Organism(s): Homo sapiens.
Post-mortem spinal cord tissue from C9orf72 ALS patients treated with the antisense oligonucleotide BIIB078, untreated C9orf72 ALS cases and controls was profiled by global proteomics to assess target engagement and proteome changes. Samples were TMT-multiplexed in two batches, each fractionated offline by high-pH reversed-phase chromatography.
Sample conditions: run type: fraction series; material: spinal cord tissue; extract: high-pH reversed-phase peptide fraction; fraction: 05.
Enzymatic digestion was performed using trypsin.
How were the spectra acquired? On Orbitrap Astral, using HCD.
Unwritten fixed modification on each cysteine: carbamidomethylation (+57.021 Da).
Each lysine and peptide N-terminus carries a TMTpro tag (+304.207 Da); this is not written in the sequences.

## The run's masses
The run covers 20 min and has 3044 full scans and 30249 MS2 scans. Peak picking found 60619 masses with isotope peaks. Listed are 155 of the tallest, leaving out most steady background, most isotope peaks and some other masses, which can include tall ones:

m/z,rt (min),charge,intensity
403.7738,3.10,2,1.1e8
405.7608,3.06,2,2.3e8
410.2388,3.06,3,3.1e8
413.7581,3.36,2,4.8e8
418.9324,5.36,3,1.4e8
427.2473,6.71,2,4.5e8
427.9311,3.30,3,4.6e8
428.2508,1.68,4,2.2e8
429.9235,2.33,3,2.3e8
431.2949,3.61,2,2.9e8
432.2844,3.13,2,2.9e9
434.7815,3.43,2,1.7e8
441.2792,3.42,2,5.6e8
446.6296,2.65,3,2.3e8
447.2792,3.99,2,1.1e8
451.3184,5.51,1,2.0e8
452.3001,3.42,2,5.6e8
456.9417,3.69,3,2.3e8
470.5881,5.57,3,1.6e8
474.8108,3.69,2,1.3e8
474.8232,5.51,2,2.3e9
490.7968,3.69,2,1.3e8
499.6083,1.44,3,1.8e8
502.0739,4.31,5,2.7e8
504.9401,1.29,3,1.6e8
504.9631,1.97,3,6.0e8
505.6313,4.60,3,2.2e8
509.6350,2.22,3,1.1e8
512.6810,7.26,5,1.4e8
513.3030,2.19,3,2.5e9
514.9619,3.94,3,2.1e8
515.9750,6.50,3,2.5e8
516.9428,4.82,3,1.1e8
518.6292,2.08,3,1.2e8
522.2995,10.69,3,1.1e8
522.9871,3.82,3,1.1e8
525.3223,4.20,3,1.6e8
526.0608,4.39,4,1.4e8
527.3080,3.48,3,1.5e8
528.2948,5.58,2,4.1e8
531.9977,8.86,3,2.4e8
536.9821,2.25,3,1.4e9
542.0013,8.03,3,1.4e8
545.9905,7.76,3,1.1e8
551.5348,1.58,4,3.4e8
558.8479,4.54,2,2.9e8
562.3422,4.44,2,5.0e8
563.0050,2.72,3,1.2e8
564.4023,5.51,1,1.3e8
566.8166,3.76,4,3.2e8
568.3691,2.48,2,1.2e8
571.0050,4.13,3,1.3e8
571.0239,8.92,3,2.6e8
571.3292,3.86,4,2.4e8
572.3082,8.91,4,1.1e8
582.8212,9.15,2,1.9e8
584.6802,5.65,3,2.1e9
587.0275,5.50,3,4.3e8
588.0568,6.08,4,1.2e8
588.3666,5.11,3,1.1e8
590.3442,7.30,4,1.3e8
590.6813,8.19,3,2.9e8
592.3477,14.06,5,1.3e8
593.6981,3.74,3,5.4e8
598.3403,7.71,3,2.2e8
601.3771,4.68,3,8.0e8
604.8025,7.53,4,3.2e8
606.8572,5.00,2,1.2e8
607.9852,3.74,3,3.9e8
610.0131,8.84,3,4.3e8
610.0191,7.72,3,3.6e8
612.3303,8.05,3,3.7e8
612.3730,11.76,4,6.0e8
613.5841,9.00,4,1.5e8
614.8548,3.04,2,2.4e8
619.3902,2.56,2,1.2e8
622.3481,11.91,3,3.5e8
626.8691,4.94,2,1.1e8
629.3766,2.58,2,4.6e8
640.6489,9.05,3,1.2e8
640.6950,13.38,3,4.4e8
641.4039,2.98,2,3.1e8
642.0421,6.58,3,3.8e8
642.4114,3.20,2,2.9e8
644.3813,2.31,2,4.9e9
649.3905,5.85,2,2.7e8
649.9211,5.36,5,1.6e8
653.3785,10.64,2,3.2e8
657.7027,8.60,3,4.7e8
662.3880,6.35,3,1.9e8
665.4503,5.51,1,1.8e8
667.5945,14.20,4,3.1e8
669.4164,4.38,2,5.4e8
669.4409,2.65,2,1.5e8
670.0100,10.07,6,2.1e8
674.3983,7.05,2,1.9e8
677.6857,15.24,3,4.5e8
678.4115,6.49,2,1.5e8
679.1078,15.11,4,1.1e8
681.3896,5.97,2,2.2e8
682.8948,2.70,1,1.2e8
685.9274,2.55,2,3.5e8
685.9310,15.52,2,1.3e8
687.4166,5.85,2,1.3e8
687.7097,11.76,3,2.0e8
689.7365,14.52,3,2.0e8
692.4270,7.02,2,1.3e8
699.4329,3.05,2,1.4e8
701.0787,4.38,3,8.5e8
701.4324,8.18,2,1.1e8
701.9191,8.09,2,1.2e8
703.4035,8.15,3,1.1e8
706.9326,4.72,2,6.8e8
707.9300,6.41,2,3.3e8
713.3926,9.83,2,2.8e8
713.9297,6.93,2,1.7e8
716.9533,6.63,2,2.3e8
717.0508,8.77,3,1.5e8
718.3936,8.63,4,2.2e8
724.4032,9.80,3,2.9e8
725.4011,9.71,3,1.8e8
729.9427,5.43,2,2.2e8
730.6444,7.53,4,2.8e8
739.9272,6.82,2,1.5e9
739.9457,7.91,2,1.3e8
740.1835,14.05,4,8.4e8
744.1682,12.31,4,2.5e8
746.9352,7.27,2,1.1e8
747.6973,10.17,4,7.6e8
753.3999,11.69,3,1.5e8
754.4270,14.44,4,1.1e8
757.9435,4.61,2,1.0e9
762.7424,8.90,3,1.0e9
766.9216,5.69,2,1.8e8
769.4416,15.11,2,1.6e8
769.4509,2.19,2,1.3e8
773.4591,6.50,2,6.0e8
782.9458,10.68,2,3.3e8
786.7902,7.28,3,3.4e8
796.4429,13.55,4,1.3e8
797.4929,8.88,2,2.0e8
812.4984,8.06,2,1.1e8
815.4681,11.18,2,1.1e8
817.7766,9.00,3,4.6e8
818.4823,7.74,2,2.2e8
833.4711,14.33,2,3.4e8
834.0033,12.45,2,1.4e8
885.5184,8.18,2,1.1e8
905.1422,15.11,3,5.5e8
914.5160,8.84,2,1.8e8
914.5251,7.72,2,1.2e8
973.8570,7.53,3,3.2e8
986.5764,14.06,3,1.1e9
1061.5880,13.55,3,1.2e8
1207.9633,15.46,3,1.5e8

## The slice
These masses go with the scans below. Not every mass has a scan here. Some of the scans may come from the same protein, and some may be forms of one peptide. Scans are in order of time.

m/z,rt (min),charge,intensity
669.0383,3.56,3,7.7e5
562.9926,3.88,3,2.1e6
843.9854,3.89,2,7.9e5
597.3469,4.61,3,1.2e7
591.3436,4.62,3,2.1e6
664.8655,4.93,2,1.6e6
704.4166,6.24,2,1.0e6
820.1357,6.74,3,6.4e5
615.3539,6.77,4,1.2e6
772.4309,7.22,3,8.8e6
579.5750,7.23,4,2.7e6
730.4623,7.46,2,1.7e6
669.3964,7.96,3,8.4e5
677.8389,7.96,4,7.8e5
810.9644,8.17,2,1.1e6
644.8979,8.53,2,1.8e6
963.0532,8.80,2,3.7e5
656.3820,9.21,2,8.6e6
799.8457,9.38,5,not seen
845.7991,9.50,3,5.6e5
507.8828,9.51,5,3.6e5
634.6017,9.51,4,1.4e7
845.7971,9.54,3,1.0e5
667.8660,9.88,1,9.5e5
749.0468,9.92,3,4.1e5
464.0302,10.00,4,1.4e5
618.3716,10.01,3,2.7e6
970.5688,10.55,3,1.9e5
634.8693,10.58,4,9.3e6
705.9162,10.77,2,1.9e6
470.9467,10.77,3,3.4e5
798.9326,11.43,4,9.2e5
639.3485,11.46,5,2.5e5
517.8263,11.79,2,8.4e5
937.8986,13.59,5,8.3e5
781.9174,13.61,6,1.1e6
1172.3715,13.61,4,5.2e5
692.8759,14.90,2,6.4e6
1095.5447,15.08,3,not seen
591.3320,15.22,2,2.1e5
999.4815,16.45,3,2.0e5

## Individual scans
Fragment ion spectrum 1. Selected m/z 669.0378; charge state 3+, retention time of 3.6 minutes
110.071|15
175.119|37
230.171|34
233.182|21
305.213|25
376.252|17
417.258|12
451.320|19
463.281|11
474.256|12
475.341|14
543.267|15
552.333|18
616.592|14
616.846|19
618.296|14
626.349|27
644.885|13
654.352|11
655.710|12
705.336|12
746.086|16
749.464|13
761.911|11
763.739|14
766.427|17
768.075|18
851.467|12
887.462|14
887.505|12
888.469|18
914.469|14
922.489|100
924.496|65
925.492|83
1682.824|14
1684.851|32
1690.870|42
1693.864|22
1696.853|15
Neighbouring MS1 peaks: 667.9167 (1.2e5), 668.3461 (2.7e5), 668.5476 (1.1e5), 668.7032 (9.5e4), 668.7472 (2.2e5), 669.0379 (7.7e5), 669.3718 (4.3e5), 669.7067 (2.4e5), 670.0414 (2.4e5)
Peptide: ALPYLQQDPVSGLSGR
Conf.: 75%
Other contenders: anything else, probability 25%
Ion assignments: 175.119 y1 | 305.213 tag ion | 376.252 b1 | 887.462 y9 | 749.464 b4

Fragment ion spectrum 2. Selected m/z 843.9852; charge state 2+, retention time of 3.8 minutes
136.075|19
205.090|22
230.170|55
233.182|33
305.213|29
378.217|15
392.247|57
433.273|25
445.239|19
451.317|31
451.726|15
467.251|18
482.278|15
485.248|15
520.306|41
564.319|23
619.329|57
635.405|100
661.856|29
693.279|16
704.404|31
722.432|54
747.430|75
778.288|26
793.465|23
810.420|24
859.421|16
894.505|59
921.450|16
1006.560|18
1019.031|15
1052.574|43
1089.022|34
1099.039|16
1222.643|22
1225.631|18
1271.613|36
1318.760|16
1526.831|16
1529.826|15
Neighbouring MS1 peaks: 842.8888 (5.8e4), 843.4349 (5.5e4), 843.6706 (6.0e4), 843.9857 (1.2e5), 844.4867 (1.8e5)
Peptide: SQQVFASPSK
Conf.: 99%
Ion assignments: 635.405 y3 | 747.430 b4 | 894.505 b5 | 392.247 b1 | 722.432 y4 | 1052.574 b7 | 520.306 b2 | 451.317 y1 | 305.213 tag ion | 793.465 y5

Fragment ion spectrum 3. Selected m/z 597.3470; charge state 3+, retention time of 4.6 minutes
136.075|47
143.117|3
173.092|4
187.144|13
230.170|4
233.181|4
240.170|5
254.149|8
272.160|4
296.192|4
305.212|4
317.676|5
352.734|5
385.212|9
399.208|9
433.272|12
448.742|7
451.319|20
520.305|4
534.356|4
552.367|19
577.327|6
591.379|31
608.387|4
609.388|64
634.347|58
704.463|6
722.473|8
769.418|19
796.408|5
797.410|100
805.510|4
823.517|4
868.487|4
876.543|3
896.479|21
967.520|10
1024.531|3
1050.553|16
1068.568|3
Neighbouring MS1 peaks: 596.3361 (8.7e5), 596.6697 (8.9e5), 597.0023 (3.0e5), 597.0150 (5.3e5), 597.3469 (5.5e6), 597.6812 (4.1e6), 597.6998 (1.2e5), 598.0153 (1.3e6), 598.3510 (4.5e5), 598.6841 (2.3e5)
Peptide: QSGGYVATIGTK
Conf.: 99%
Ion assignments: 797.410 b5 | 609.388 y3 | 634.347 b4 | 136.075 Y immonium | 591.379 y3-H2O | 896.479 b6 | 451.319 y1 | 769.418 a5 | 552.367 y2 | 1050.553 b8-H2O | 433.272 b1 | 967.520 b7 | 254.149 VAT-H2O internal | 722.473 y4 | 704.463 y4-H2O | 577.327 b3 | 352.734 y4-H2O++ | 305.212 tag ion | 272.160 VAT internal | 296.192 y3-H2O++ | 520.305 b2 | 534.356 y2-H2O | 173.092 AT internal | 823.517 y5 | 805.510 y5-H2O | 868.487 a6 | 876.543 y6-H2O | 1068.568 b8

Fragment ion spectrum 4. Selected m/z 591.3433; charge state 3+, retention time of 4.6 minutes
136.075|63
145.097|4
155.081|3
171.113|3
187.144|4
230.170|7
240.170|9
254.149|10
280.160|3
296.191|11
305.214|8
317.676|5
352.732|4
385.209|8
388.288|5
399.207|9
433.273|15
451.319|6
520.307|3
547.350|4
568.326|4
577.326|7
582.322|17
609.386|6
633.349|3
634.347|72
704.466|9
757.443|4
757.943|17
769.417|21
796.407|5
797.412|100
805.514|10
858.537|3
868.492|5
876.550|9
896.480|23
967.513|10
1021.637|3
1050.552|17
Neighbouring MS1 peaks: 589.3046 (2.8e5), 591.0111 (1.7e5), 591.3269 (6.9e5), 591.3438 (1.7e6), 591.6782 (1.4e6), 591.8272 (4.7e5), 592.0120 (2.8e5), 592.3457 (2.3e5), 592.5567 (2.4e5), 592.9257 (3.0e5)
Relative to scan 3, this peptide measures about 18.01 Da lighter. Shared peaks include scan 3's b2, b3, b4, b5, b6, b7, y1 and y3. Shifted by that mass: that scan's b8 to 1050.552, y5 to 805.514.
Peptide: QSGGYVAT(-h2o)IGTK
Conf.: 70%
Other contenders: QSGGYVATIGT(-h2o)K, probability 10%; anything else, probability 20%
Ion assignments for the leading candidate: 797.412 b5 | 634.347 b4 | 136.075 Y immonium | 896.480 b6 | 769.417 a5 | 1050.552 b8 | 433.273 b1 | 296.191 y3-H2O++ | 805.514 y5 | 967.513 b7 | 254.149 VAT(-h2o) internal | 704.466 y4-H2O | 876.550 y6 | 305.214 tag ion | 577.326 b3 | 451.319 y1 | 609.386 y3 | 352.732 y4-H2O++ | 171.113 VA internal | 520.307 b2 | 155.081 AT(-h2o) internal | 858.537 y6-H2O

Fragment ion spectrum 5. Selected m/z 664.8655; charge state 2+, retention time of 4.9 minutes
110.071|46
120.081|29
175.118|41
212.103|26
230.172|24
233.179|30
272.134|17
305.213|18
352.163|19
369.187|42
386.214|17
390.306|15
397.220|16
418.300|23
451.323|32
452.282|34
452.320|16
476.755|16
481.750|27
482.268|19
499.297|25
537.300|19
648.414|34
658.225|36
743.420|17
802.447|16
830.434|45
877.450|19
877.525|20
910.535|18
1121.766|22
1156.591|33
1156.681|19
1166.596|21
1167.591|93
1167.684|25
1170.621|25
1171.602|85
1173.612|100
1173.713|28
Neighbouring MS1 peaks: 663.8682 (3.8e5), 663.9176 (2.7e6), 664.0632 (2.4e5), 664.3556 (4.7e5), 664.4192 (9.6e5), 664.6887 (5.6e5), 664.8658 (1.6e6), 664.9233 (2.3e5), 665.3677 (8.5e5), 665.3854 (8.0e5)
Peptide: FYTNLPNR
Conf.: 99%
Ion assignments: 830.434 b4 | 369.187 y3-NH3 | 175.118 y1 | 452.282 b1 | 120.081 F immonium | 499.297 y4 | 877.450 y7 | 482.268 y4-NH3 | 305.213 tag ion | 272.134 y2-NH3 | 386.214 y3

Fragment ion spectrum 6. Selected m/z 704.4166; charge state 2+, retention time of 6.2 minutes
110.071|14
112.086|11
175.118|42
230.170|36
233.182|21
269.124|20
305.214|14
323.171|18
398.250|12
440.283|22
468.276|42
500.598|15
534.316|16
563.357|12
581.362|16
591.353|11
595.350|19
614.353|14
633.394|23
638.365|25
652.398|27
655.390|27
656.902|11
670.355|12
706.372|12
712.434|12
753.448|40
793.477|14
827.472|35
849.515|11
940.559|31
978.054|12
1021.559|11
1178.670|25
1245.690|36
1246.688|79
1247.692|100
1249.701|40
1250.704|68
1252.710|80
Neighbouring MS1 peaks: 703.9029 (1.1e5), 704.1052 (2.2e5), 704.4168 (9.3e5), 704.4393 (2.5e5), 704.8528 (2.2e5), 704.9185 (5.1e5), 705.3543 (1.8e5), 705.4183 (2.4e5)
Peptide: YIATPNGVLR
Conf.: 99%
Ion assignments: 175.118 y1 | 468.276 b1 | 753.448 b4 | 827.472 y8 | 940.559 y9 | 655.390 y6 | 652.398 b3 | 638.365 y6-NH3 | 440.283 a1 | 269.124 PNG internal | 581.362 b2 | 305.214 tag ion | 563.357 b2-H2O | 1021.559 b7 | 112.086 R-NH3 immonium

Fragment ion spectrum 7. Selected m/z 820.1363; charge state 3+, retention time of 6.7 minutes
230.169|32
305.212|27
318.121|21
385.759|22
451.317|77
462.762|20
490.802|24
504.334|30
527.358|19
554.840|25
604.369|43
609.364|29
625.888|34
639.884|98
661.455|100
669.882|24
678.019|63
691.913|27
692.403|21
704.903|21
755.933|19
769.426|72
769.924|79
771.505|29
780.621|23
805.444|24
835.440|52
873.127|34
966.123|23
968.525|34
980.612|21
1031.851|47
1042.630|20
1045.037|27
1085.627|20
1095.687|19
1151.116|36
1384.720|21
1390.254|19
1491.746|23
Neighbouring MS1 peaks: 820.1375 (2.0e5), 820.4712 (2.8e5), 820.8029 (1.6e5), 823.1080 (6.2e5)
Peptide: KQDGAVAMEMQPLK
Conf.: 99%
Ion assignments: 661.455 y3 | 639.884 b7++ | 769.924 b9++ | 451.317 y1 | 835.440 b10++ | 604.369 b6++ | 771.505 y4-H2O | 305.212 tag ion | 554.840 b5++ | 490.802 b3++ | 980.612 b3

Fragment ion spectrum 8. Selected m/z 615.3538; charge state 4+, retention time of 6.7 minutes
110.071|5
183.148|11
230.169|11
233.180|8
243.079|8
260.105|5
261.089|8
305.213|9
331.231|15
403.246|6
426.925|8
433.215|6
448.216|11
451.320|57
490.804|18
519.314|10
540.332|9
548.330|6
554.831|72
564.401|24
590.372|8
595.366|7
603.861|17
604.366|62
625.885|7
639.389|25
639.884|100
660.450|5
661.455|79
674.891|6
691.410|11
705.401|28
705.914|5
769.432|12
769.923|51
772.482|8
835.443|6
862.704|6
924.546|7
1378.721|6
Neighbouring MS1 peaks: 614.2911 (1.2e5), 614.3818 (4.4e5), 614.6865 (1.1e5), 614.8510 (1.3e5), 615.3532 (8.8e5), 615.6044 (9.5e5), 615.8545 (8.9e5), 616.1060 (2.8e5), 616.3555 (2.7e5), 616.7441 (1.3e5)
The same neutral mass as scan 7, in a different charge state and at about the same time. The peaks in common include that scan's b3++, b5++, b6++, b7++, b9++, b10++, y1 and y3.
Peptide: KQDGAVAMEMQPLK
Conf.: 99%
Ion assignments: 639.884 b7++ | 661.455 y3 | 554.831 b5++ | 604.366 b6++ | 451.320 y1 | 769.923 b9++ | 705.401 b8++ | 564.401 y2 | 490.804 b3++ | 331.231 y3++ | 519.314 b4++ | 305.213 tag ion | 772.482 y4-NH3 | 261.089 ME internal | 243.079 ME-H2O internal | 595.366 b6-H2O++ | 835.443 b10++ | 260.105 MQ internal

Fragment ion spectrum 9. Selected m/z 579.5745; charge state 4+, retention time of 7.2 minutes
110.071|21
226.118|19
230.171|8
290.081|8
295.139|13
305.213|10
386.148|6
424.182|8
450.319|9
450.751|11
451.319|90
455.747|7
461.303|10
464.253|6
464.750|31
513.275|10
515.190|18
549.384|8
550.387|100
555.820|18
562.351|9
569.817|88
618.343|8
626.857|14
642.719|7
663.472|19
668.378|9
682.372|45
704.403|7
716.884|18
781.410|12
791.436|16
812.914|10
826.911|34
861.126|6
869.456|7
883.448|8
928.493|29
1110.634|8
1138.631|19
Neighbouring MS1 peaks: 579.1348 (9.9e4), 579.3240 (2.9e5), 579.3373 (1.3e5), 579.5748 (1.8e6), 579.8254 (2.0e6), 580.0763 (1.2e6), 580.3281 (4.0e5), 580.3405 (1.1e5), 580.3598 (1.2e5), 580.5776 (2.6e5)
Peptide: GVGWSHPLPQCEIVK
Conf.: 99%
Ion assignments: 550.387 y2 | 451.319 y1 | 569.817 b8++ | 682.372 b10++ | 826.911 b12++ | 464.750 b6++ | 928.493 b6 | 110.071 H immonium | 226.118 PQ internal | 1138.631 b8 | 663.472 y3 | 515.190 PQCE internal | 791.436 b5 | 461.303 b2 | 305.213 tag ion | 513.275 b7++ | 290.081 CE internal | 883.448 b13++ | 618.343 b9++ | 1110.634 a8 | 704.403 b4 | 455.747 b6-H2O++ | 386.148 PQC internal

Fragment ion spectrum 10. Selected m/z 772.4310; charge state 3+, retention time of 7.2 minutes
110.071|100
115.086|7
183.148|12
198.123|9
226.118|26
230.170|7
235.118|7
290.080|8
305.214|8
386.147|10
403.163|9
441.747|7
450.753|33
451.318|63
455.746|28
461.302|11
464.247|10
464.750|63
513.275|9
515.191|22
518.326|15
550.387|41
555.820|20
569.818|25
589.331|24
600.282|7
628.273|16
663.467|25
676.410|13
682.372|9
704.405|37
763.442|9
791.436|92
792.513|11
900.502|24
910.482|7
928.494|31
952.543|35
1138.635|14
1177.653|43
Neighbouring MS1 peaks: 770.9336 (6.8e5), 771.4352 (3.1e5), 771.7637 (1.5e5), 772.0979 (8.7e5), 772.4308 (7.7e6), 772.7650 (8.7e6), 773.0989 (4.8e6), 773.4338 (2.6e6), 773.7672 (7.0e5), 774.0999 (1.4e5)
The same neutral mass as scan 9, in a different charge state and at about the same time. The peaks in common include that scan's b6++, b7++, b8, b8++, b10++, y1, y2 and y3.
Peptide: GVGWSHPLPQCEIVK
Conf.: 99%
Ion assignments: 110.071 H immonium | 791.436 b5 | 464.750 b6++ | 451.318 y1 | 1177.653 y7 | 550.387 y2 | 704.405 b4 | 952.543 y5 | 928.494 b6 | 455.746 b6-H2O++ | 226.118 PQ internal | 663.467 y3 | 569.818 b8++ | 900.502 a6 | 589.331 y7++ | 515.191 PQCE internal | 628.273 PQCEI internal | 518.326 b3 | 1138.635 b8 | 676.410 a4 | 461.302 b2 | 792.513 y4 | 386.147 PQC internal | 763.442 a5 | 198.123 PQ-CO internal | 403.163 CEI internal | 682.372 b10++ | 513.275 b7++ | 305.214 tag ion | 290.080 CE internal | 910.482 b6-H2O | 235.118 HP internal

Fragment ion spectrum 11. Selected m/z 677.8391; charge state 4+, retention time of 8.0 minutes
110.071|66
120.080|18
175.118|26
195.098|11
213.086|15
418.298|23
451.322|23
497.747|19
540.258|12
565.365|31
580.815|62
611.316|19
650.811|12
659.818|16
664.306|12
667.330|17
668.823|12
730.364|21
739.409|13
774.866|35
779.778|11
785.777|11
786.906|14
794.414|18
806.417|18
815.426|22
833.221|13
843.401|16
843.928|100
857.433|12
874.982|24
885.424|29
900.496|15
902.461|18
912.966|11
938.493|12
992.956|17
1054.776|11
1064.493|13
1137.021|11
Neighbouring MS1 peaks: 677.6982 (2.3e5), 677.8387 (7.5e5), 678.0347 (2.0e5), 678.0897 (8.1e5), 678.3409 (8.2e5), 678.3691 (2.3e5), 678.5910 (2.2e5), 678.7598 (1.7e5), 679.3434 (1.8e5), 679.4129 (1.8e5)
Peptide: IFCCHGGLSPDLQSMEQIRR
Conf.: 99%
Ion assignments: 843.928 y15++ | 110.071 H immonium | 580.815 y9++ | 774.866 b11++ | 565.365 b2 | 885.424 b4 | 175.118 y1 | 418.298 b1 | 815.426 y14++ | 730.364 y12++ | 806.417 y14-H2O++ | 902.461 y7-NH3 | 120.080 F immonium | 659.818 b9-H2O++ | 213.086 PD internal | 786.906 y13++ | 857.433 a4 | 668.823 b9++ | 540.258 b6++ | 1137.021 y19-H2O++

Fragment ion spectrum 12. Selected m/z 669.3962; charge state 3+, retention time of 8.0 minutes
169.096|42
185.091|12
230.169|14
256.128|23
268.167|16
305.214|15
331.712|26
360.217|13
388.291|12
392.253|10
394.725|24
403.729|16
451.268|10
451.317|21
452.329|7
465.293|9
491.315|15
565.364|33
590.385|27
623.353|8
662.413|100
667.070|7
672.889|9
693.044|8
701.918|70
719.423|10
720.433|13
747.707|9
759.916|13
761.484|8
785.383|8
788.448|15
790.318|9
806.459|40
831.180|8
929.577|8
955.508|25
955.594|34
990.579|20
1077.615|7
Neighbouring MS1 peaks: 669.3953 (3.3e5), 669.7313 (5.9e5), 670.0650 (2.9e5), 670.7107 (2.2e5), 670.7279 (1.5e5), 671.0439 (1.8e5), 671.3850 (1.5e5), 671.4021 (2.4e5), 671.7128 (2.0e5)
Peptide: SVVESIASPAVPNK
Conf.: 99%
Ion assignments: 662.413 y3 | 169.096 PA internal | 806.459 b5 | 565.364 y2 | 590.385 b3 | 331.712 y3++ | 256.128 ASP internal | 451.317 y1 | 990.579 b7 | 268.167 PAV internal | 305.214 tag ion | 788.448 b5-H2O | 491.315 b2 | 185.091 SP internal | 392.253 b1 | 719.423 b4 | 465.293 y6++ | 929.577 y6 | 761.484 y4 | 1077.615 b8

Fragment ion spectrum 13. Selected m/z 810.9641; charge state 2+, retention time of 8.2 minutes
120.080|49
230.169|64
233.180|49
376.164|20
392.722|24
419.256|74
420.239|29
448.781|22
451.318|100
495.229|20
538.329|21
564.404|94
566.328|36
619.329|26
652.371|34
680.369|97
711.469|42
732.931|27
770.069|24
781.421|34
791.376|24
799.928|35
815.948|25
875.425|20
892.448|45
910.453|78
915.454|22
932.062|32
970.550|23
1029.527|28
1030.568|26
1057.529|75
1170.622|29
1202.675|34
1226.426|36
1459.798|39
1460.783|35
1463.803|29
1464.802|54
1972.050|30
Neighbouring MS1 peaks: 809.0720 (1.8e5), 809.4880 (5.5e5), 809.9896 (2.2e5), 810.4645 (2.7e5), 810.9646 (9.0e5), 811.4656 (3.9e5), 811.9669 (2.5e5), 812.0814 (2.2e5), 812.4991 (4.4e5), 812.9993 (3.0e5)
Peptide: NFNETFLK
Conf.: 95%
Ion assignments: 451.318 y1 | 680.369 b3 | 564.404 y2 | 910.453 b5 | 1057.529 b6 | 419.256 b1 | 120.080 F immonium | 892.448 b5-H2O | 711.469 y3 | 566.328 b2 | 652.371 a3 | 1202.675 y7 | 1170.622 b7 | 1029.527 a6 | 538.329 a2

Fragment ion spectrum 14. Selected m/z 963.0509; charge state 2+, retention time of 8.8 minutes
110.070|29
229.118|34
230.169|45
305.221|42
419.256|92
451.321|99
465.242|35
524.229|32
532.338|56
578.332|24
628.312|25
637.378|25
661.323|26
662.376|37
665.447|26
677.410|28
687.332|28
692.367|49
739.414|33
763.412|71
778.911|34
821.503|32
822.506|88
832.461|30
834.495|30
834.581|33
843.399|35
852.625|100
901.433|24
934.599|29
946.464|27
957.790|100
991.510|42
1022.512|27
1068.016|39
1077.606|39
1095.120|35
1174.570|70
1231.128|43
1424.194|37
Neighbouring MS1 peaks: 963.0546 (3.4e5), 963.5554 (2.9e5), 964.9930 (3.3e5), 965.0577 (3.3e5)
Peptide: NLCAVELPSSVK
Conf.: 99%
Ion assignments: 451.321 y1 | 419.256 b1 | 763.412 b4 | 532.338 b2 | 692.367 b3 | 991.510 b6 | 821.503 y5 | 934.599 y6

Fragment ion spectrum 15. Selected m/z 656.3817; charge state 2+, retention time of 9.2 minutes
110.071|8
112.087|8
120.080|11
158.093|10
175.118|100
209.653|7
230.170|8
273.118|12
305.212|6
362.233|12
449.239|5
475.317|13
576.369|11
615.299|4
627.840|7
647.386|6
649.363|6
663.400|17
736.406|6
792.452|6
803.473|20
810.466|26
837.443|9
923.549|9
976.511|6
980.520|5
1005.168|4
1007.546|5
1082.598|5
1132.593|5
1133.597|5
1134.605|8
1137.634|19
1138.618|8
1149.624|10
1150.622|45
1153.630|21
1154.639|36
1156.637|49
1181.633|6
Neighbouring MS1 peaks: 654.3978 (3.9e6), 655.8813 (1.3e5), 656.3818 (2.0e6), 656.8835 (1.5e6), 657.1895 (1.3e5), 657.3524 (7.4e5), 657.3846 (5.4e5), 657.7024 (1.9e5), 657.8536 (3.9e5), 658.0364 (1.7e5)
Peptide: GITSFLVDR
Conf.: 99%
Ion assignments: 175.118 y1 | 810.466 b5 | 1137.634 b8 | 663.400 b4 | 475.317 b2 | 362.233 b1 | 273.118 y2-NH3 | 576.369 b3 | 120.080 F immonium | 158.093 y1-NH3 | 923.549 b6 | 837.443 y7 | 112.087 R-NH3 immonium | 792.452 b5-H2O | 649.363 y5 | 305.212 tag ion | 736.406 y6 | 647.386 precursor-H2O++ | 449.239 ITSF internal

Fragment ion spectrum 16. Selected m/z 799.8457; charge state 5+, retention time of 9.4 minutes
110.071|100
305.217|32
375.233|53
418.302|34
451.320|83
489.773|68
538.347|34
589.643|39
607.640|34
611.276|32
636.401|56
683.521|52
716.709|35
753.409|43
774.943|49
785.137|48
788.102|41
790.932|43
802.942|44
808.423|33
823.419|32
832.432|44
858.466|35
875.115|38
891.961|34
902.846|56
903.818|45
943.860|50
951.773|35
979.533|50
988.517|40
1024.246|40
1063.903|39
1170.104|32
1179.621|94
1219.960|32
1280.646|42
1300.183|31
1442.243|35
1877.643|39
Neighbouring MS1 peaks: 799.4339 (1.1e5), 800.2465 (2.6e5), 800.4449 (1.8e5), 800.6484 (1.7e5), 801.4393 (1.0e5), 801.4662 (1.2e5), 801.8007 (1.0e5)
Peptide: GYVEEATLEDKPSQTTHIVFVVHGIGQK
Conf.: 40%
Other contenders: anything else, probability 60%
Ion assignments: 110.071 H immonium | 1179.621 b16++ | 451.320 y1 | 636.401 y3 | 832.432 b17+++ | 753.409 b4 | 1063.903 b23+++

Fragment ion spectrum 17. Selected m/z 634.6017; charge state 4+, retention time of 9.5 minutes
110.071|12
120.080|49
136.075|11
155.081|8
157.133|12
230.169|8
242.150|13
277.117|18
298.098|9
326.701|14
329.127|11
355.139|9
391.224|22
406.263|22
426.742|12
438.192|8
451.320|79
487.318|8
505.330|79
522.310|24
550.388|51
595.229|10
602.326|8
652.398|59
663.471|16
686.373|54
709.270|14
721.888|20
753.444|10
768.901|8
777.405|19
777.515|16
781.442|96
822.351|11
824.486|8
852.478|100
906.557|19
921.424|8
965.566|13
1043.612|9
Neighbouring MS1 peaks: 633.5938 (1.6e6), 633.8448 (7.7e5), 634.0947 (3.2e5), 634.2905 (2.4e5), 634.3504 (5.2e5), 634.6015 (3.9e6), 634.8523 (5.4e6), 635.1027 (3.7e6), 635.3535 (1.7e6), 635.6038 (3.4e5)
Peptide: TVFEALQAPACHENLVK
Conf.: 99%
Ion assignments: 852.478 b5 | 781.442 b4 | 505.330 b2 | 451.320 y1 | 652.398 b3 | 686.373 y9++ | 550.388 y2 | 120.080 F immonium | 522.310 y6++ | 406.263 b1 | 721.888 y10++ | 906.557 y5 | 777.405 y11-NH3++ | 277.117 FE internal | 777.515 y4 | 663.471 y3 | 709.270 PACHEN internal | 242.150 LQ internal | 965.566 b6 | 110.071 H immonium | 329.127 PAC internal | 595.229 PACHE internal | 753.444 a4 | 1043.612 y6 | 298.098 CH internal | 602.326 y7++ | 824.486 a5 | 487.318 b2-H2O

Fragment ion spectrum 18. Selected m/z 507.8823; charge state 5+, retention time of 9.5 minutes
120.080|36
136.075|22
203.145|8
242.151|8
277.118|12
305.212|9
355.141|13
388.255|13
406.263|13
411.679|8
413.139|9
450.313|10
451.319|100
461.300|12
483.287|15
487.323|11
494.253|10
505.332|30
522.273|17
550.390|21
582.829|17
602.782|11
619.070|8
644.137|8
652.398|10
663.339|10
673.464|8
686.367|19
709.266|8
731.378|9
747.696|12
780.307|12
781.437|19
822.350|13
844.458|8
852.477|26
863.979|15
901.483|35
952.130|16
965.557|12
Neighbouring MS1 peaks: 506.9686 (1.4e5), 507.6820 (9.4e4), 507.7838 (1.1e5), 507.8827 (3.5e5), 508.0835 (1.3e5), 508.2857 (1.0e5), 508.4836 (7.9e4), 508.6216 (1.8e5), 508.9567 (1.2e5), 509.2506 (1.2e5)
The same neutral mass as scan 17, in a different charge state and at about the same time. Shared peaks include that scan's b2, b3, b4, b5, b6, y1, y2 and y9++.
Peptide: TVFEALQAPACHENLVK
Conf.: 99%
Ion assignments: 451.319 y1 | 120.080 F immonium | 505.332 b2 | 852.477 b5 | 550.390 y2 | 686.367 y9++ | 781.437 b4 | 406.263 b1 | 277.118 FE internal | 965.557 b6 | 487.323 b2-H2O | 652.398 b3 | 305.212 tag ion | 242.151 LQ internal

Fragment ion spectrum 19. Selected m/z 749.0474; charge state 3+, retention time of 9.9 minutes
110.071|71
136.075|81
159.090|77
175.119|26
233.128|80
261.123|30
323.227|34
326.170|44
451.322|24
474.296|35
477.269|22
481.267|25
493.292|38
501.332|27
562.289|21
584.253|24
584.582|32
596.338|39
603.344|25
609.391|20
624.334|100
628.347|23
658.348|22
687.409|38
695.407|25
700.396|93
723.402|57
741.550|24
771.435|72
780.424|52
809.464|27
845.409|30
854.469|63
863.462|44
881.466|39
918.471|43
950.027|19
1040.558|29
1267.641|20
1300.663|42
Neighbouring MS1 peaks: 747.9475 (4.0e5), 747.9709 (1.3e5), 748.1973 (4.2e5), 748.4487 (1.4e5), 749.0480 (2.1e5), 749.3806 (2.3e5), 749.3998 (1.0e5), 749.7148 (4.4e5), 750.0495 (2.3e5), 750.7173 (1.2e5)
Peptide: STMVGTPYWM(ox)APEVVTR
Conf.: 99%
Ion assignments: 624.334 b3 | 700.396 y6 | 136.075 Y immonium | 233.128 PY-CO internal | 159.090 W immonium | 771.435 y7 | 854.469 y8-CH4SO | 723.402 b4 | 780.424 b5 | 863.462 b6-H2O | 326.170 PEV internal | 918.471 y8 | 1300.663 y11-CH4SO | 596.338 a3 | 881.466 b6 | 493.292 b2 | 261.123 PY internal | 175.119 y1 | 603.344 y5 | 695.407 a4

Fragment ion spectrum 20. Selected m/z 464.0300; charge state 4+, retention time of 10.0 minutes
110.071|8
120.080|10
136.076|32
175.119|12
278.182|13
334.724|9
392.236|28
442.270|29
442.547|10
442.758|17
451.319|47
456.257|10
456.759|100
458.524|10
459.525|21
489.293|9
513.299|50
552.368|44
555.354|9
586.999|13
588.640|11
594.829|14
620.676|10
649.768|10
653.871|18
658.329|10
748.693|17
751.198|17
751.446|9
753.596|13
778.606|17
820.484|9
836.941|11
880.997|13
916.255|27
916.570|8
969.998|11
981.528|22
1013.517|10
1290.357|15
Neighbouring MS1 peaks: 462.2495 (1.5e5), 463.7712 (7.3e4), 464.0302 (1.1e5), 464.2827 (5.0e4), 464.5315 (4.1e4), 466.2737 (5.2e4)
Peptide: HLLDELYITK
Conf.: 99%
Ion assignments: 456.759 b5++ | 513.299 b6++ | 451.319 y1 | 552.368 y2 | 136.076 Y immonium | 442.270 b1 | 392.236 b4++ | 459.525 precursor-H2O++++ | 594.829 b7++ | 278.182 b2++ | 555.354 b2 | 334.724 b3++ | 110.071 H immonium

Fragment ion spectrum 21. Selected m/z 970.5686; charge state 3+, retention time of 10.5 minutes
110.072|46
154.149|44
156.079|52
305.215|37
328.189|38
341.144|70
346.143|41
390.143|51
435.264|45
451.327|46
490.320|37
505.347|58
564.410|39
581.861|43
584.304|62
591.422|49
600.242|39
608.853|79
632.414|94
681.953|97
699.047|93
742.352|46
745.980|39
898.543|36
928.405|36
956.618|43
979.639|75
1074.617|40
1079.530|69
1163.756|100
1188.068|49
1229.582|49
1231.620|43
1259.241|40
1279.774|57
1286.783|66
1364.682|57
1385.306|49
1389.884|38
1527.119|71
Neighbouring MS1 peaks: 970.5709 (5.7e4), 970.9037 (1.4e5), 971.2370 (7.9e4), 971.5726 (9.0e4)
Peptide: KIEALQVGACPDQDVLLK
Conf.: 60%
Other contenders: anything else, probability 40%
Ion assignments: 1163.756 b5 | 979.639 b3 | 451.327 y1 | 564.410 y2 | 305.215 tag ion | 490.320 b3++

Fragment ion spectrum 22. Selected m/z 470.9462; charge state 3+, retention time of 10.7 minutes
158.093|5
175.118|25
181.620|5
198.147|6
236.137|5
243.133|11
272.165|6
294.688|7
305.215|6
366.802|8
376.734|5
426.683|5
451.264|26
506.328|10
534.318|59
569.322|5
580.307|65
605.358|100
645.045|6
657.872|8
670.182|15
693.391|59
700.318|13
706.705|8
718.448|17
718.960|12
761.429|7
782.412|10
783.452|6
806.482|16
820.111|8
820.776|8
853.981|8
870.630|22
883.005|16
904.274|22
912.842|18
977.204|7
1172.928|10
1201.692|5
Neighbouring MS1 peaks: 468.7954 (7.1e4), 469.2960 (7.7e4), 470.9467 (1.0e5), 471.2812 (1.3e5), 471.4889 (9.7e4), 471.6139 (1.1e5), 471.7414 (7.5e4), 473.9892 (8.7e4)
Peptide: GTAAILEYLR
Conf.: 99%
Ion assignments: 605.358 b4 | 580.307 y4 | 693.391 y5 | 534.318 b3 | 451.264 y3 | 175.118 y1 | 718.448 b5 | 806.482 y6 | 243.133 LE internal | 506.328 a3 | 305.215 tag ion | 158.093 y1-NH3

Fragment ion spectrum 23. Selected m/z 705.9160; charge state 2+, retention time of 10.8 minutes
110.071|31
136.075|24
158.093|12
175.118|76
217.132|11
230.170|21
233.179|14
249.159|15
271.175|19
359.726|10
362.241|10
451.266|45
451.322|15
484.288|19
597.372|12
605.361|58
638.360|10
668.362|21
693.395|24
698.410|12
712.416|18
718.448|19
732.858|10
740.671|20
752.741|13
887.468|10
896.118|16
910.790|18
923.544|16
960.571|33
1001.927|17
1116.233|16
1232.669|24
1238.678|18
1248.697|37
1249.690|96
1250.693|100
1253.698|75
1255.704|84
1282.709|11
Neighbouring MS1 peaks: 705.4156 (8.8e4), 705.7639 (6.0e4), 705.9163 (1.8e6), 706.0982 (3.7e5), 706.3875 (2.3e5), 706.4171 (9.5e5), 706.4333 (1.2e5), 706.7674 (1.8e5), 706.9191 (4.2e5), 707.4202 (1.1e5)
Same neutral mass as scan 22, at another charge and at about the same time. Shared peaks include that scan's b4, b5, y1, y3 and y5.
Peptide: GTAAILEYLR
Conf.: 99%
Ion assignments: 175.118 y1 | 605.361 b4 | 451.266 y3 | 960.571 b7 | 136.075 Y immonium | 693.395 y5 | 271.175 y2-NH3 | 718.448 b5 | 158.093 y1-NH3 | 362.241 b1

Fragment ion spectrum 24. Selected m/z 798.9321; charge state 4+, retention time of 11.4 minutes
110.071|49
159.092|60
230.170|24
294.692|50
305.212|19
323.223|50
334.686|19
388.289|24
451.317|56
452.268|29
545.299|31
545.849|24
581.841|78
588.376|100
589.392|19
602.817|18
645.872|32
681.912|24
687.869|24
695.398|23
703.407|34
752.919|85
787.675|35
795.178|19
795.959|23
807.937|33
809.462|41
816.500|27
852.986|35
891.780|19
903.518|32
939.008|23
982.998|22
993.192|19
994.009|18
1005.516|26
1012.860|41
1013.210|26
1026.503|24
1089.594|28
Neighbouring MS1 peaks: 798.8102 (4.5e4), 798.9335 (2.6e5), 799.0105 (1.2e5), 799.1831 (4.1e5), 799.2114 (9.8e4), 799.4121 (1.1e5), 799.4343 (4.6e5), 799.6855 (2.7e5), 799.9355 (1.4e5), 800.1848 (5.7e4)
Peptide: KYFDQVDISNGLDWSLDHK
Conf.: 99%
Ion assignments: 588.376 y2 | 752.919 b7++ | 581.841 b4++ | 159.092 W immonium | 451.317 y1 | 294.692 y2++ | 110.071 H immonium | 809.462 b8++ | 852.986 b9++ | 703.407 y3 | 903.518 y5 | 645.872 b5++ | 545.299 y6++ | 452.268 y5++ | 1089.594 y6 | 816.500 y4 | 687.869 y9++ | 695.398 b6++ | 305.212 tag ion | 602.817 y7++

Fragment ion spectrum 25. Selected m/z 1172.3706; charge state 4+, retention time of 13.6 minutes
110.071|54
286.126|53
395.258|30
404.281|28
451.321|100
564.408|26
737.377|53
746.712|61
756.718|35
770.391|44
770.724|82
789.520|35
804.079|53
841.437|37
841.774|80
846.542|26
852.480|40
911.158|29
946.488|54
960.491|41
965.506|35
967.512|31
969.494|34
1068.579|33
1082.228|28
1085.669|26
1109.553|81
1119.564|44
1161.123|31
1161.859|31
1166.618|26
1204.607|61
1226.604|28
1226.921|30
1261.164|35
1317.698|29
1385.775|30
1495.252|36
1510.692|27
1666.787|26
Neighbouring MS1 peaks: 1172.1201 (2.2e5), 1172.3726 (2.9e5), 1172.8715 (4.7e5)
Peptide: VAVNGVQLHYQQTGEGDHAVLLLPGMLGSGETDFGPQLK picked at isotope +2
Conf.: 90%
Ion assignments: 451.321 y1 | 746.712 b18+++ | 1204.607 b20++ | 110.071 H immonium | 770.391 y12++ | 1119.564 b18++ | 960.491 y16-H2O++ | 1261.164 b21++ | 789.520 y4 | 969.494 y16++ | 1385.775 b10 | 395.258 y4++ | 1317.698 b22++ | 404.281 b1 | 846.542 y5 | 1085.669 b8 | 564.408 y2

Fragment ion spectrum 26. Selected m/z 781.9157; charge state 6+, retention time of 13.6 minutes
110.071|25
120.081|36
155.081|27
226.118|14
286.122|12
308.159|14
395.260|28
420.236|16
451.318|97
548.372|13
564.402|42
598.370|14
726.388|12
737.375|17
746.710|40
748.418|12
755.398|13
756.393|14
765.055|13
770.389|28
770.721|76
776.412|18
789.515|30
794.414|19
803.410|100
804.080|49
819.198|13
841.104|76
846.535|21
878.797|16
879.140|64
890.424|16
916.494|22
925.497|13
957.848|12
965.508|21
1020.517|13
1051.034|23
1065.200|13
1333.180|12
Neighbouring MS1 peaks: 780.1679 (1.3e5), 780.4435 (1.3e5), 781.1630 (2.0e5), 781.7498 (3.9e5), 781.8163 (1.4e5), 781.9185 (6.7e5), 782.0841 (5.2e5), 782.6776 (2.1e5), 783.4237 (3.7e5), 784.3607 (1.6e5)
Peptide: VAVNGVQLHYQQTGEGDHAVLLLPGMLGSGETDFGPQLK picked at isotope +2
Conf.: 45%
Other contenders: VAVN(deam)GVQLHYQQTGEGDHAVLLLPGMLGSGETDFGPQLK picked at isotope +1, probability 30%; anything else, probability 25%
Ion assignments for the leading candidate: 803.410 b20+++ | 451.318 y1 | 841.104 b21+++ | 564.402 y2 | 746.710 b18+++ | 120.081 F immonium | 789.515 y4 | 395.260 y4++ | 155.081 PG internal | 110.071 H immonium | 1051.034 b17++ | 916.494 b23+++ | 846.535 y5 | 878.797 b22+++ | 226.118 PQ internal | 748.418 b11-H2O++ | 286.122 PGM internal

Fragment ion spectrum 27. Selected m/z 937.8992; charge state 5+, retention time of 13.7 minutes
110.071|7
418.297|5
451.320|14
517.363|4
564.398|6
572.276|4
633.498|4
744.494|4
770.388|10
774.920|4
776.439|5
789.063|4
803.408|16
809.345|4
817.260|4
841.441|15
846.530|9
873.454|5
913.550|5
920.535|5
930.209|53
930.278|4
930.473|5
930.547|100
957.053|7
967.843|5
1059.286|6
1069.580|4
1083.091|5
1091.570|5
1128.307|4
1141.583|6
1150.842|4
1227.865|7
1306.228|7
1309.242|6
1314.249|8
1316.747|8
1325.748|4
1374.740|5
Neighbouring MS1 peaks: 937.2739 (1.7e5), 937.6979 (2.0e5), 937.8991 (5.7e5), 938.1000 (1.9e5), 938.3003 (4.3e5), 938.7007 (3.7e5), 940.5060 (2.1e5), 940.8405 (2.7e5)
Peptide: VAVNGVQLHYQQTGEGDHAVLLLPGMLGSGETDFGPQLK picked at isotope +1
Conf.: 55%
Other contenders: DRYPVEDYLDLFDLAAHQIHQGLQASSAKEQSK, probability 5%; anything else, probability 40%
Ion assignments for the leading candidate: 803.408 b20+++ | 451.320 y1 | 770.388 y12++ | 846.530 y5 | 110.071 H immonium | 564.398 y2 | 967.843 b25+++

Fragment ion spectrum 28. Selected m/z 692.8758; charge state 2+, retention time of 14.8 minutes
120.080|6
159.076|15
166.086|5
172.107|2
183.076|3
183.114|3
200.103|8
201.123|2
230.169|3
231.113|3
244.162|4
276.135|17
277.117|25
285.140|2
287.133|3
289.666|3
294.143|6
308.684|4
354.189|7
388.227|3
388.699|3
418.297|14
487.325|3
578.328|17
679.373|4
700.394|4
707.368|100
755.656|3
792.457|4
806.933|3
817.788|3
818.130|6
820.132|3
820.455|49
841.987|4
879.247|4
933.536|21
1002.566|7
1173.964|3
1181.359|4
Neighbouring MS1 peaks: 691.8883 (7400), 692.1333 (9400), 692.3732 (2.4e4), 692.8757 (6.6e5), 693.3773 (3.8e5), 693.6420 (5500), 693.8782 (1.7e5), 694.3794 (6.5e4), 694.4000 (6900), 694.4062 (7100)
Peptide: LCELLSAQF
Conf.: 99%
Ion assignments: 707.368 b3 | 820.455 b4 | 277.117 y2-NH3 | 933.536 b5 | 578.328 b2 | 276.135 y2-H2O | 159.076 SA internal | 418.297 b1 | 200.103 AQ internal | 1002.566 b6-H2O | 120.080 F immonium | 294.143 y2 | 166.086 y1 | 792.457 a4 | 679.373 a3 | 287.133 SAQ internal | 183.114 LS-H2O internal | 201.123 LS internal | 172.107 AQ-CO internal

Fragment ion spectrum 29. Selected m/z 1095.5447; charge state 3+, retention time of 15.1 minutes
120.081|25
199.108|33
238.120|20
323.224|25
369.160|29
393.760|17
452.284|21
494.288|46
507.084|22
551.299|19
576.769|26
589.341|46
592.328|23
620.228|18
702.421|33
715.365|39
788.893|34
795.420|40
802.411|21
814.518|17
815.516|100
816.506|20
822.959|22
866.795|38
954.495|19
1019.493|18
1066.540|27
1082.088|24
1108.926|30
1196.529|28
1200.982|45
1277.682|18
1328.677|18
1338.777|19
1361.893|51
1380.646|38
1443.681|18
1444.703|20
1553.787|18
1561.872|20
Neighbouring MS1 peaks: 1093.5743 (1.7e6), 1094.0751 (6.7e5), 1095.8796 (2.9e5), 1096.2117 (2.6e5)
Peptide: FHLLPGTMVEGPEEDGTFDLPFQFTR
Conf.: 90%
Ion assignments: 815.516 b4 | 589.341 b2 | 795.420 y6 | 702.421 b3 | 120.081 F immonium | 592.328 b8-H2O++ | 452.284 b1 | 551.299 y4 | 1328.677 y11 | 1443.681 y12

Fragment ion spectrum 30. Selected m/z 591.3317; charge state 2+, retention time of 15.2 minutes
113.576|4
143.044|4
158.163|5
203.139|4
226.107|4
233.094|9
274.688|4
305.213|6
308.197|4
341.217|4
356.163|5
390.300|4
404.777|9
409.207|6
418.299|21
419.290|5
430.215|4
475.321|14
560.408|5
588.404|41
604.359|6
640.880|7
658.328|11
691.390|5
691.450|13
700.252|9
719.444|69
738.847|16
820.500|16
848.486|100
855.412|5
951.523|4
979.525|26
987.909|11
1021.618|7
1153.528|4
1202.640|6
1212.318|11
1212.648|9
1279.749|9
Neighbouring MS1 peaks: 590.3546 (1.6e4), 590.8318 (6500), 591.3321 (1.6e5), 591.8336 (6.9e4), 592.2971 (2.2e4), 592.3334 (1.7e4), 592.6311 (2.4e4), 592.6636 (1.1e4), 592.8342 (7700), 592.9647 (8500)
Peptide: LGLMEMIA
Conf.: 99%
Ion assignments: 848.486 b5 | 719.444 b4 | 588.404 b3 | 979.525 b6 | 418.299 b1 | 475.321 b2 | 691.450 a4 | 305.213 tag ion | 560.408 a3 | 390.300 a1 | 203.139 y2

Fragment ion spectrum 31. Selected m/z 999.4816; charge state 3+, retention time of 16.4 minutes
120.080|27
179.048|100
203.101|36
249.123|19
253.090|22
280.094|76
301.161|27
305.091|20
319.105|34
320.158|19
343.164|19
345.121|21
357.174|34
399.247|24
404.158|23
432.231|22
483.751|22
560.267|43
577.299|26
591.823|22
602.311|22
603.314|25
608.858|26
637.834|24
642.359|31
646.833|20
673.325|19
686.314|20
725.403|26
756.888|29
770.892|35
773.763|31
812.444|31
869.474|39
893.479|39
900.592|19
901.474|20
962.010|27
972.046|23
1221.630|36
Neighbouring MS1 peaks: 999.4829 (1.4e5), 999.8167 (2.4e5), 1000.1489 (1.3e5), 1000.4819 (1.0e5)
Peptide: LFCSGPVSSATFLESCGVADLITTC
Conf.: 60%
Other contenders: anything else, probability 40%
Ion assignments: 179.048 y1 | 280.094 y2 | 1221.630 b9-H2O | 812.444 b4 | 120.080 F immonium | 725.403 b3 | 404.158 SCGV internal | 305.091 CSG internal | 343.164 GVAD internal

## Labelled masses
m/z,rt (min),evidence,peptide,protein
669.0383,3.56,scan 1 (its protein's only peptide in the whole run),ALPYLQQDPVSGLSGR (uncertain),"CACNA1E, if the peptide is right (rests on one peptide)"
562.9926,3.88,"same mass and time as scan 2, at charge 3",SQQVFASPSK,KIAA0930
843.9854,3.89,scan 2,SQQVFASPSK,KIAA0930
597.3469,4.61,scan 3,QSGGYVATIGTK,RGN
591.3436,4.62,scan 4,QSGGYVAT(-h2o)IGTK (uncertain),"RGN, if the peptide is right"
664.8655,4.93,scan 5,FYTNLPNR,CACHD1
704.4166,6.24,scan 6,YIATPNGVLR,CACHD1
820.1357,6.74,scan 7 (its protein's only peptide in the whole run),KQDGAVAMEMQPLK,ATP2B3 (rests on one peptide)
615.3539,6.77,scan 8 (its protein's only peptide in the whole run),KQDGAVAMEMQPLK,ATP2B3 (rests on one peptide)
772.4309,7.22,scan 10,GVGWSHPLPQCEIVK,C4BPA
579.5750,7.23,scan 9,GVGWSHPLPQCEIVK,C4BPA
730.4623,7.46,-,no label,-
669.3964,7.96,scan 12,SVVESIASPAVPNK,PAK3
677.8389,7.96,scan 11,IFCCHGGLSPDLQSMEQIRR,PPP1CB (or a close relative)
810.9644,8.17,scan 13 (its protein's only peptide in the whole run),NFNETFLK,NAA15 (rests on one peptide)
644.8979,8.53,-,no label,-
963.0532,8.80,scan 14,NLCAVELPSSVK,SACS
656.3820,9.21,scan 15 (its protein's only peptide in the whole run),GITSFLVDR,ACADSB (rests on one peptide)
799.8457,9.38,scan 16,GYVEEATLEDKPSQTTHIVFVVHGIGQK (only a guess),"DDHD1, if the peptide is right"
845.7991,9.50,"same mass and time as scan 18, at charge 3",TVFEALQAPACHENLVK,AP2A2
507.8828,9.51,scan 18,TVFEALQAPACHENLVK,AP2A2
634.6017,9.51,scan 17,TVFEALQAPACHENLVK,AP2A2
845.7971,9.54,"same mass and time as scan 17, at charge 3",TVFEALQAPACHENLVK,AP2A2
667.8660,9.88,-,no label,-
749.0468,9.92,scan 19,STMVGTPYWM(ox)APEVVTR,PAK3 (or a close relative)
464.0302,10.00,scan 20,HLLDELYITK,DDHD1
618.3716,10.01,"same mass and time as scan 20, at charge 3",HLLDELYITK,DDHD1
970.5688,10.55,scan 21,KIEALQVGACPDQDVLLK (uncertain),"SACS, if the peptide is right"
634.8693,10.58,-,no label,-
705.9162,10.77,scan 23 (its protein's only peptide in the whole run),GTAAILEYLR,LRRC40 (rests on one peptide)
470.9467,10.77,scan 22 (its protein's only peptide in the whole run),GTAAILEYLR,LRRC40 (rests on one peptide)
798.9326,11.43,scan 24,KYFDQVDISNGLDWSLDHK,RGN
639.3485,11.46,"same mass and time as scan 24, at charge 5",KYFDQVDISNGLDWSLDHK,RGN
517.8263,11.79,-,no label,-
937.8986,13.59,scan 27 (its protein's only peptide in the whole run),VAVNGVQLHYQQTGEGDHAVLLLPGMLGSGETDFGPQLK picked at isotope +1 (uncertain),"BPHL, if the peptide is right (rests on one peptide)"
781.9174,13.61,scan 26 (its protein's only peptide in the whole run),VAVNGVQLHYQQTGEGDHAVLLLPGMLGSGETDFGPQLK picked at isotope +2 (only a guess),"BPHL, if the peptide is right (rests on one peptide)"
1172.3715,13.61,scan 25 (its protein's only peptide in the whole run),VAVNGVQLHYQQTGEGDHAVLLLPGMLGSGETDFGPQLK picked at isotope +2,BPHL (rests on one peptide)
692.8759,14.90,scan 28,LCELLSAQF,AP2A2
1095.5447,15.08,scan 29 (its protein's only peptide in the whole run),FHLLPGTMVEGPEEDGTFDLPFQFTR,CDC42EP2 (rests on one peptide)
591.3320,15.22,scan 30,LGLMEMIA,GPD1 (or a close relative)
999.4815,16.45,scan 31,LFCSGPVSSATFLESCGVADLITTC (uncertain),"GPD1, if the peptide is right"

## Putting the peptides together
- Scans 3 and 24: 2 peptides of Regucalcin (RGN, Q15493). These scans cover residues 65-76 and 145-163 of its 299 residues. Scan 4 may belong here too.
- Scans 5 and 6: 2 peptides of VWFA and cache domain-containing protein 1 (CACHD1, Q5VU97). These scans cover residues 439-446 and 732-741 of its 1274 residues.
- Scans 12 and 19: 2 peptides of Serine/threonine-protein kinase PAK 3 (PAK3, O75914). These scans cover residues 220-233 and 435-451 of its 559 residues. 1 of the peptides could also come from a close relative.
- Scans 17, 18 and 28: 2 peptides of AP-2 complex subunit alpha-2 (AP2A2, O94973). These scans cover residues 481-497 and 931-939 of its 939 residues.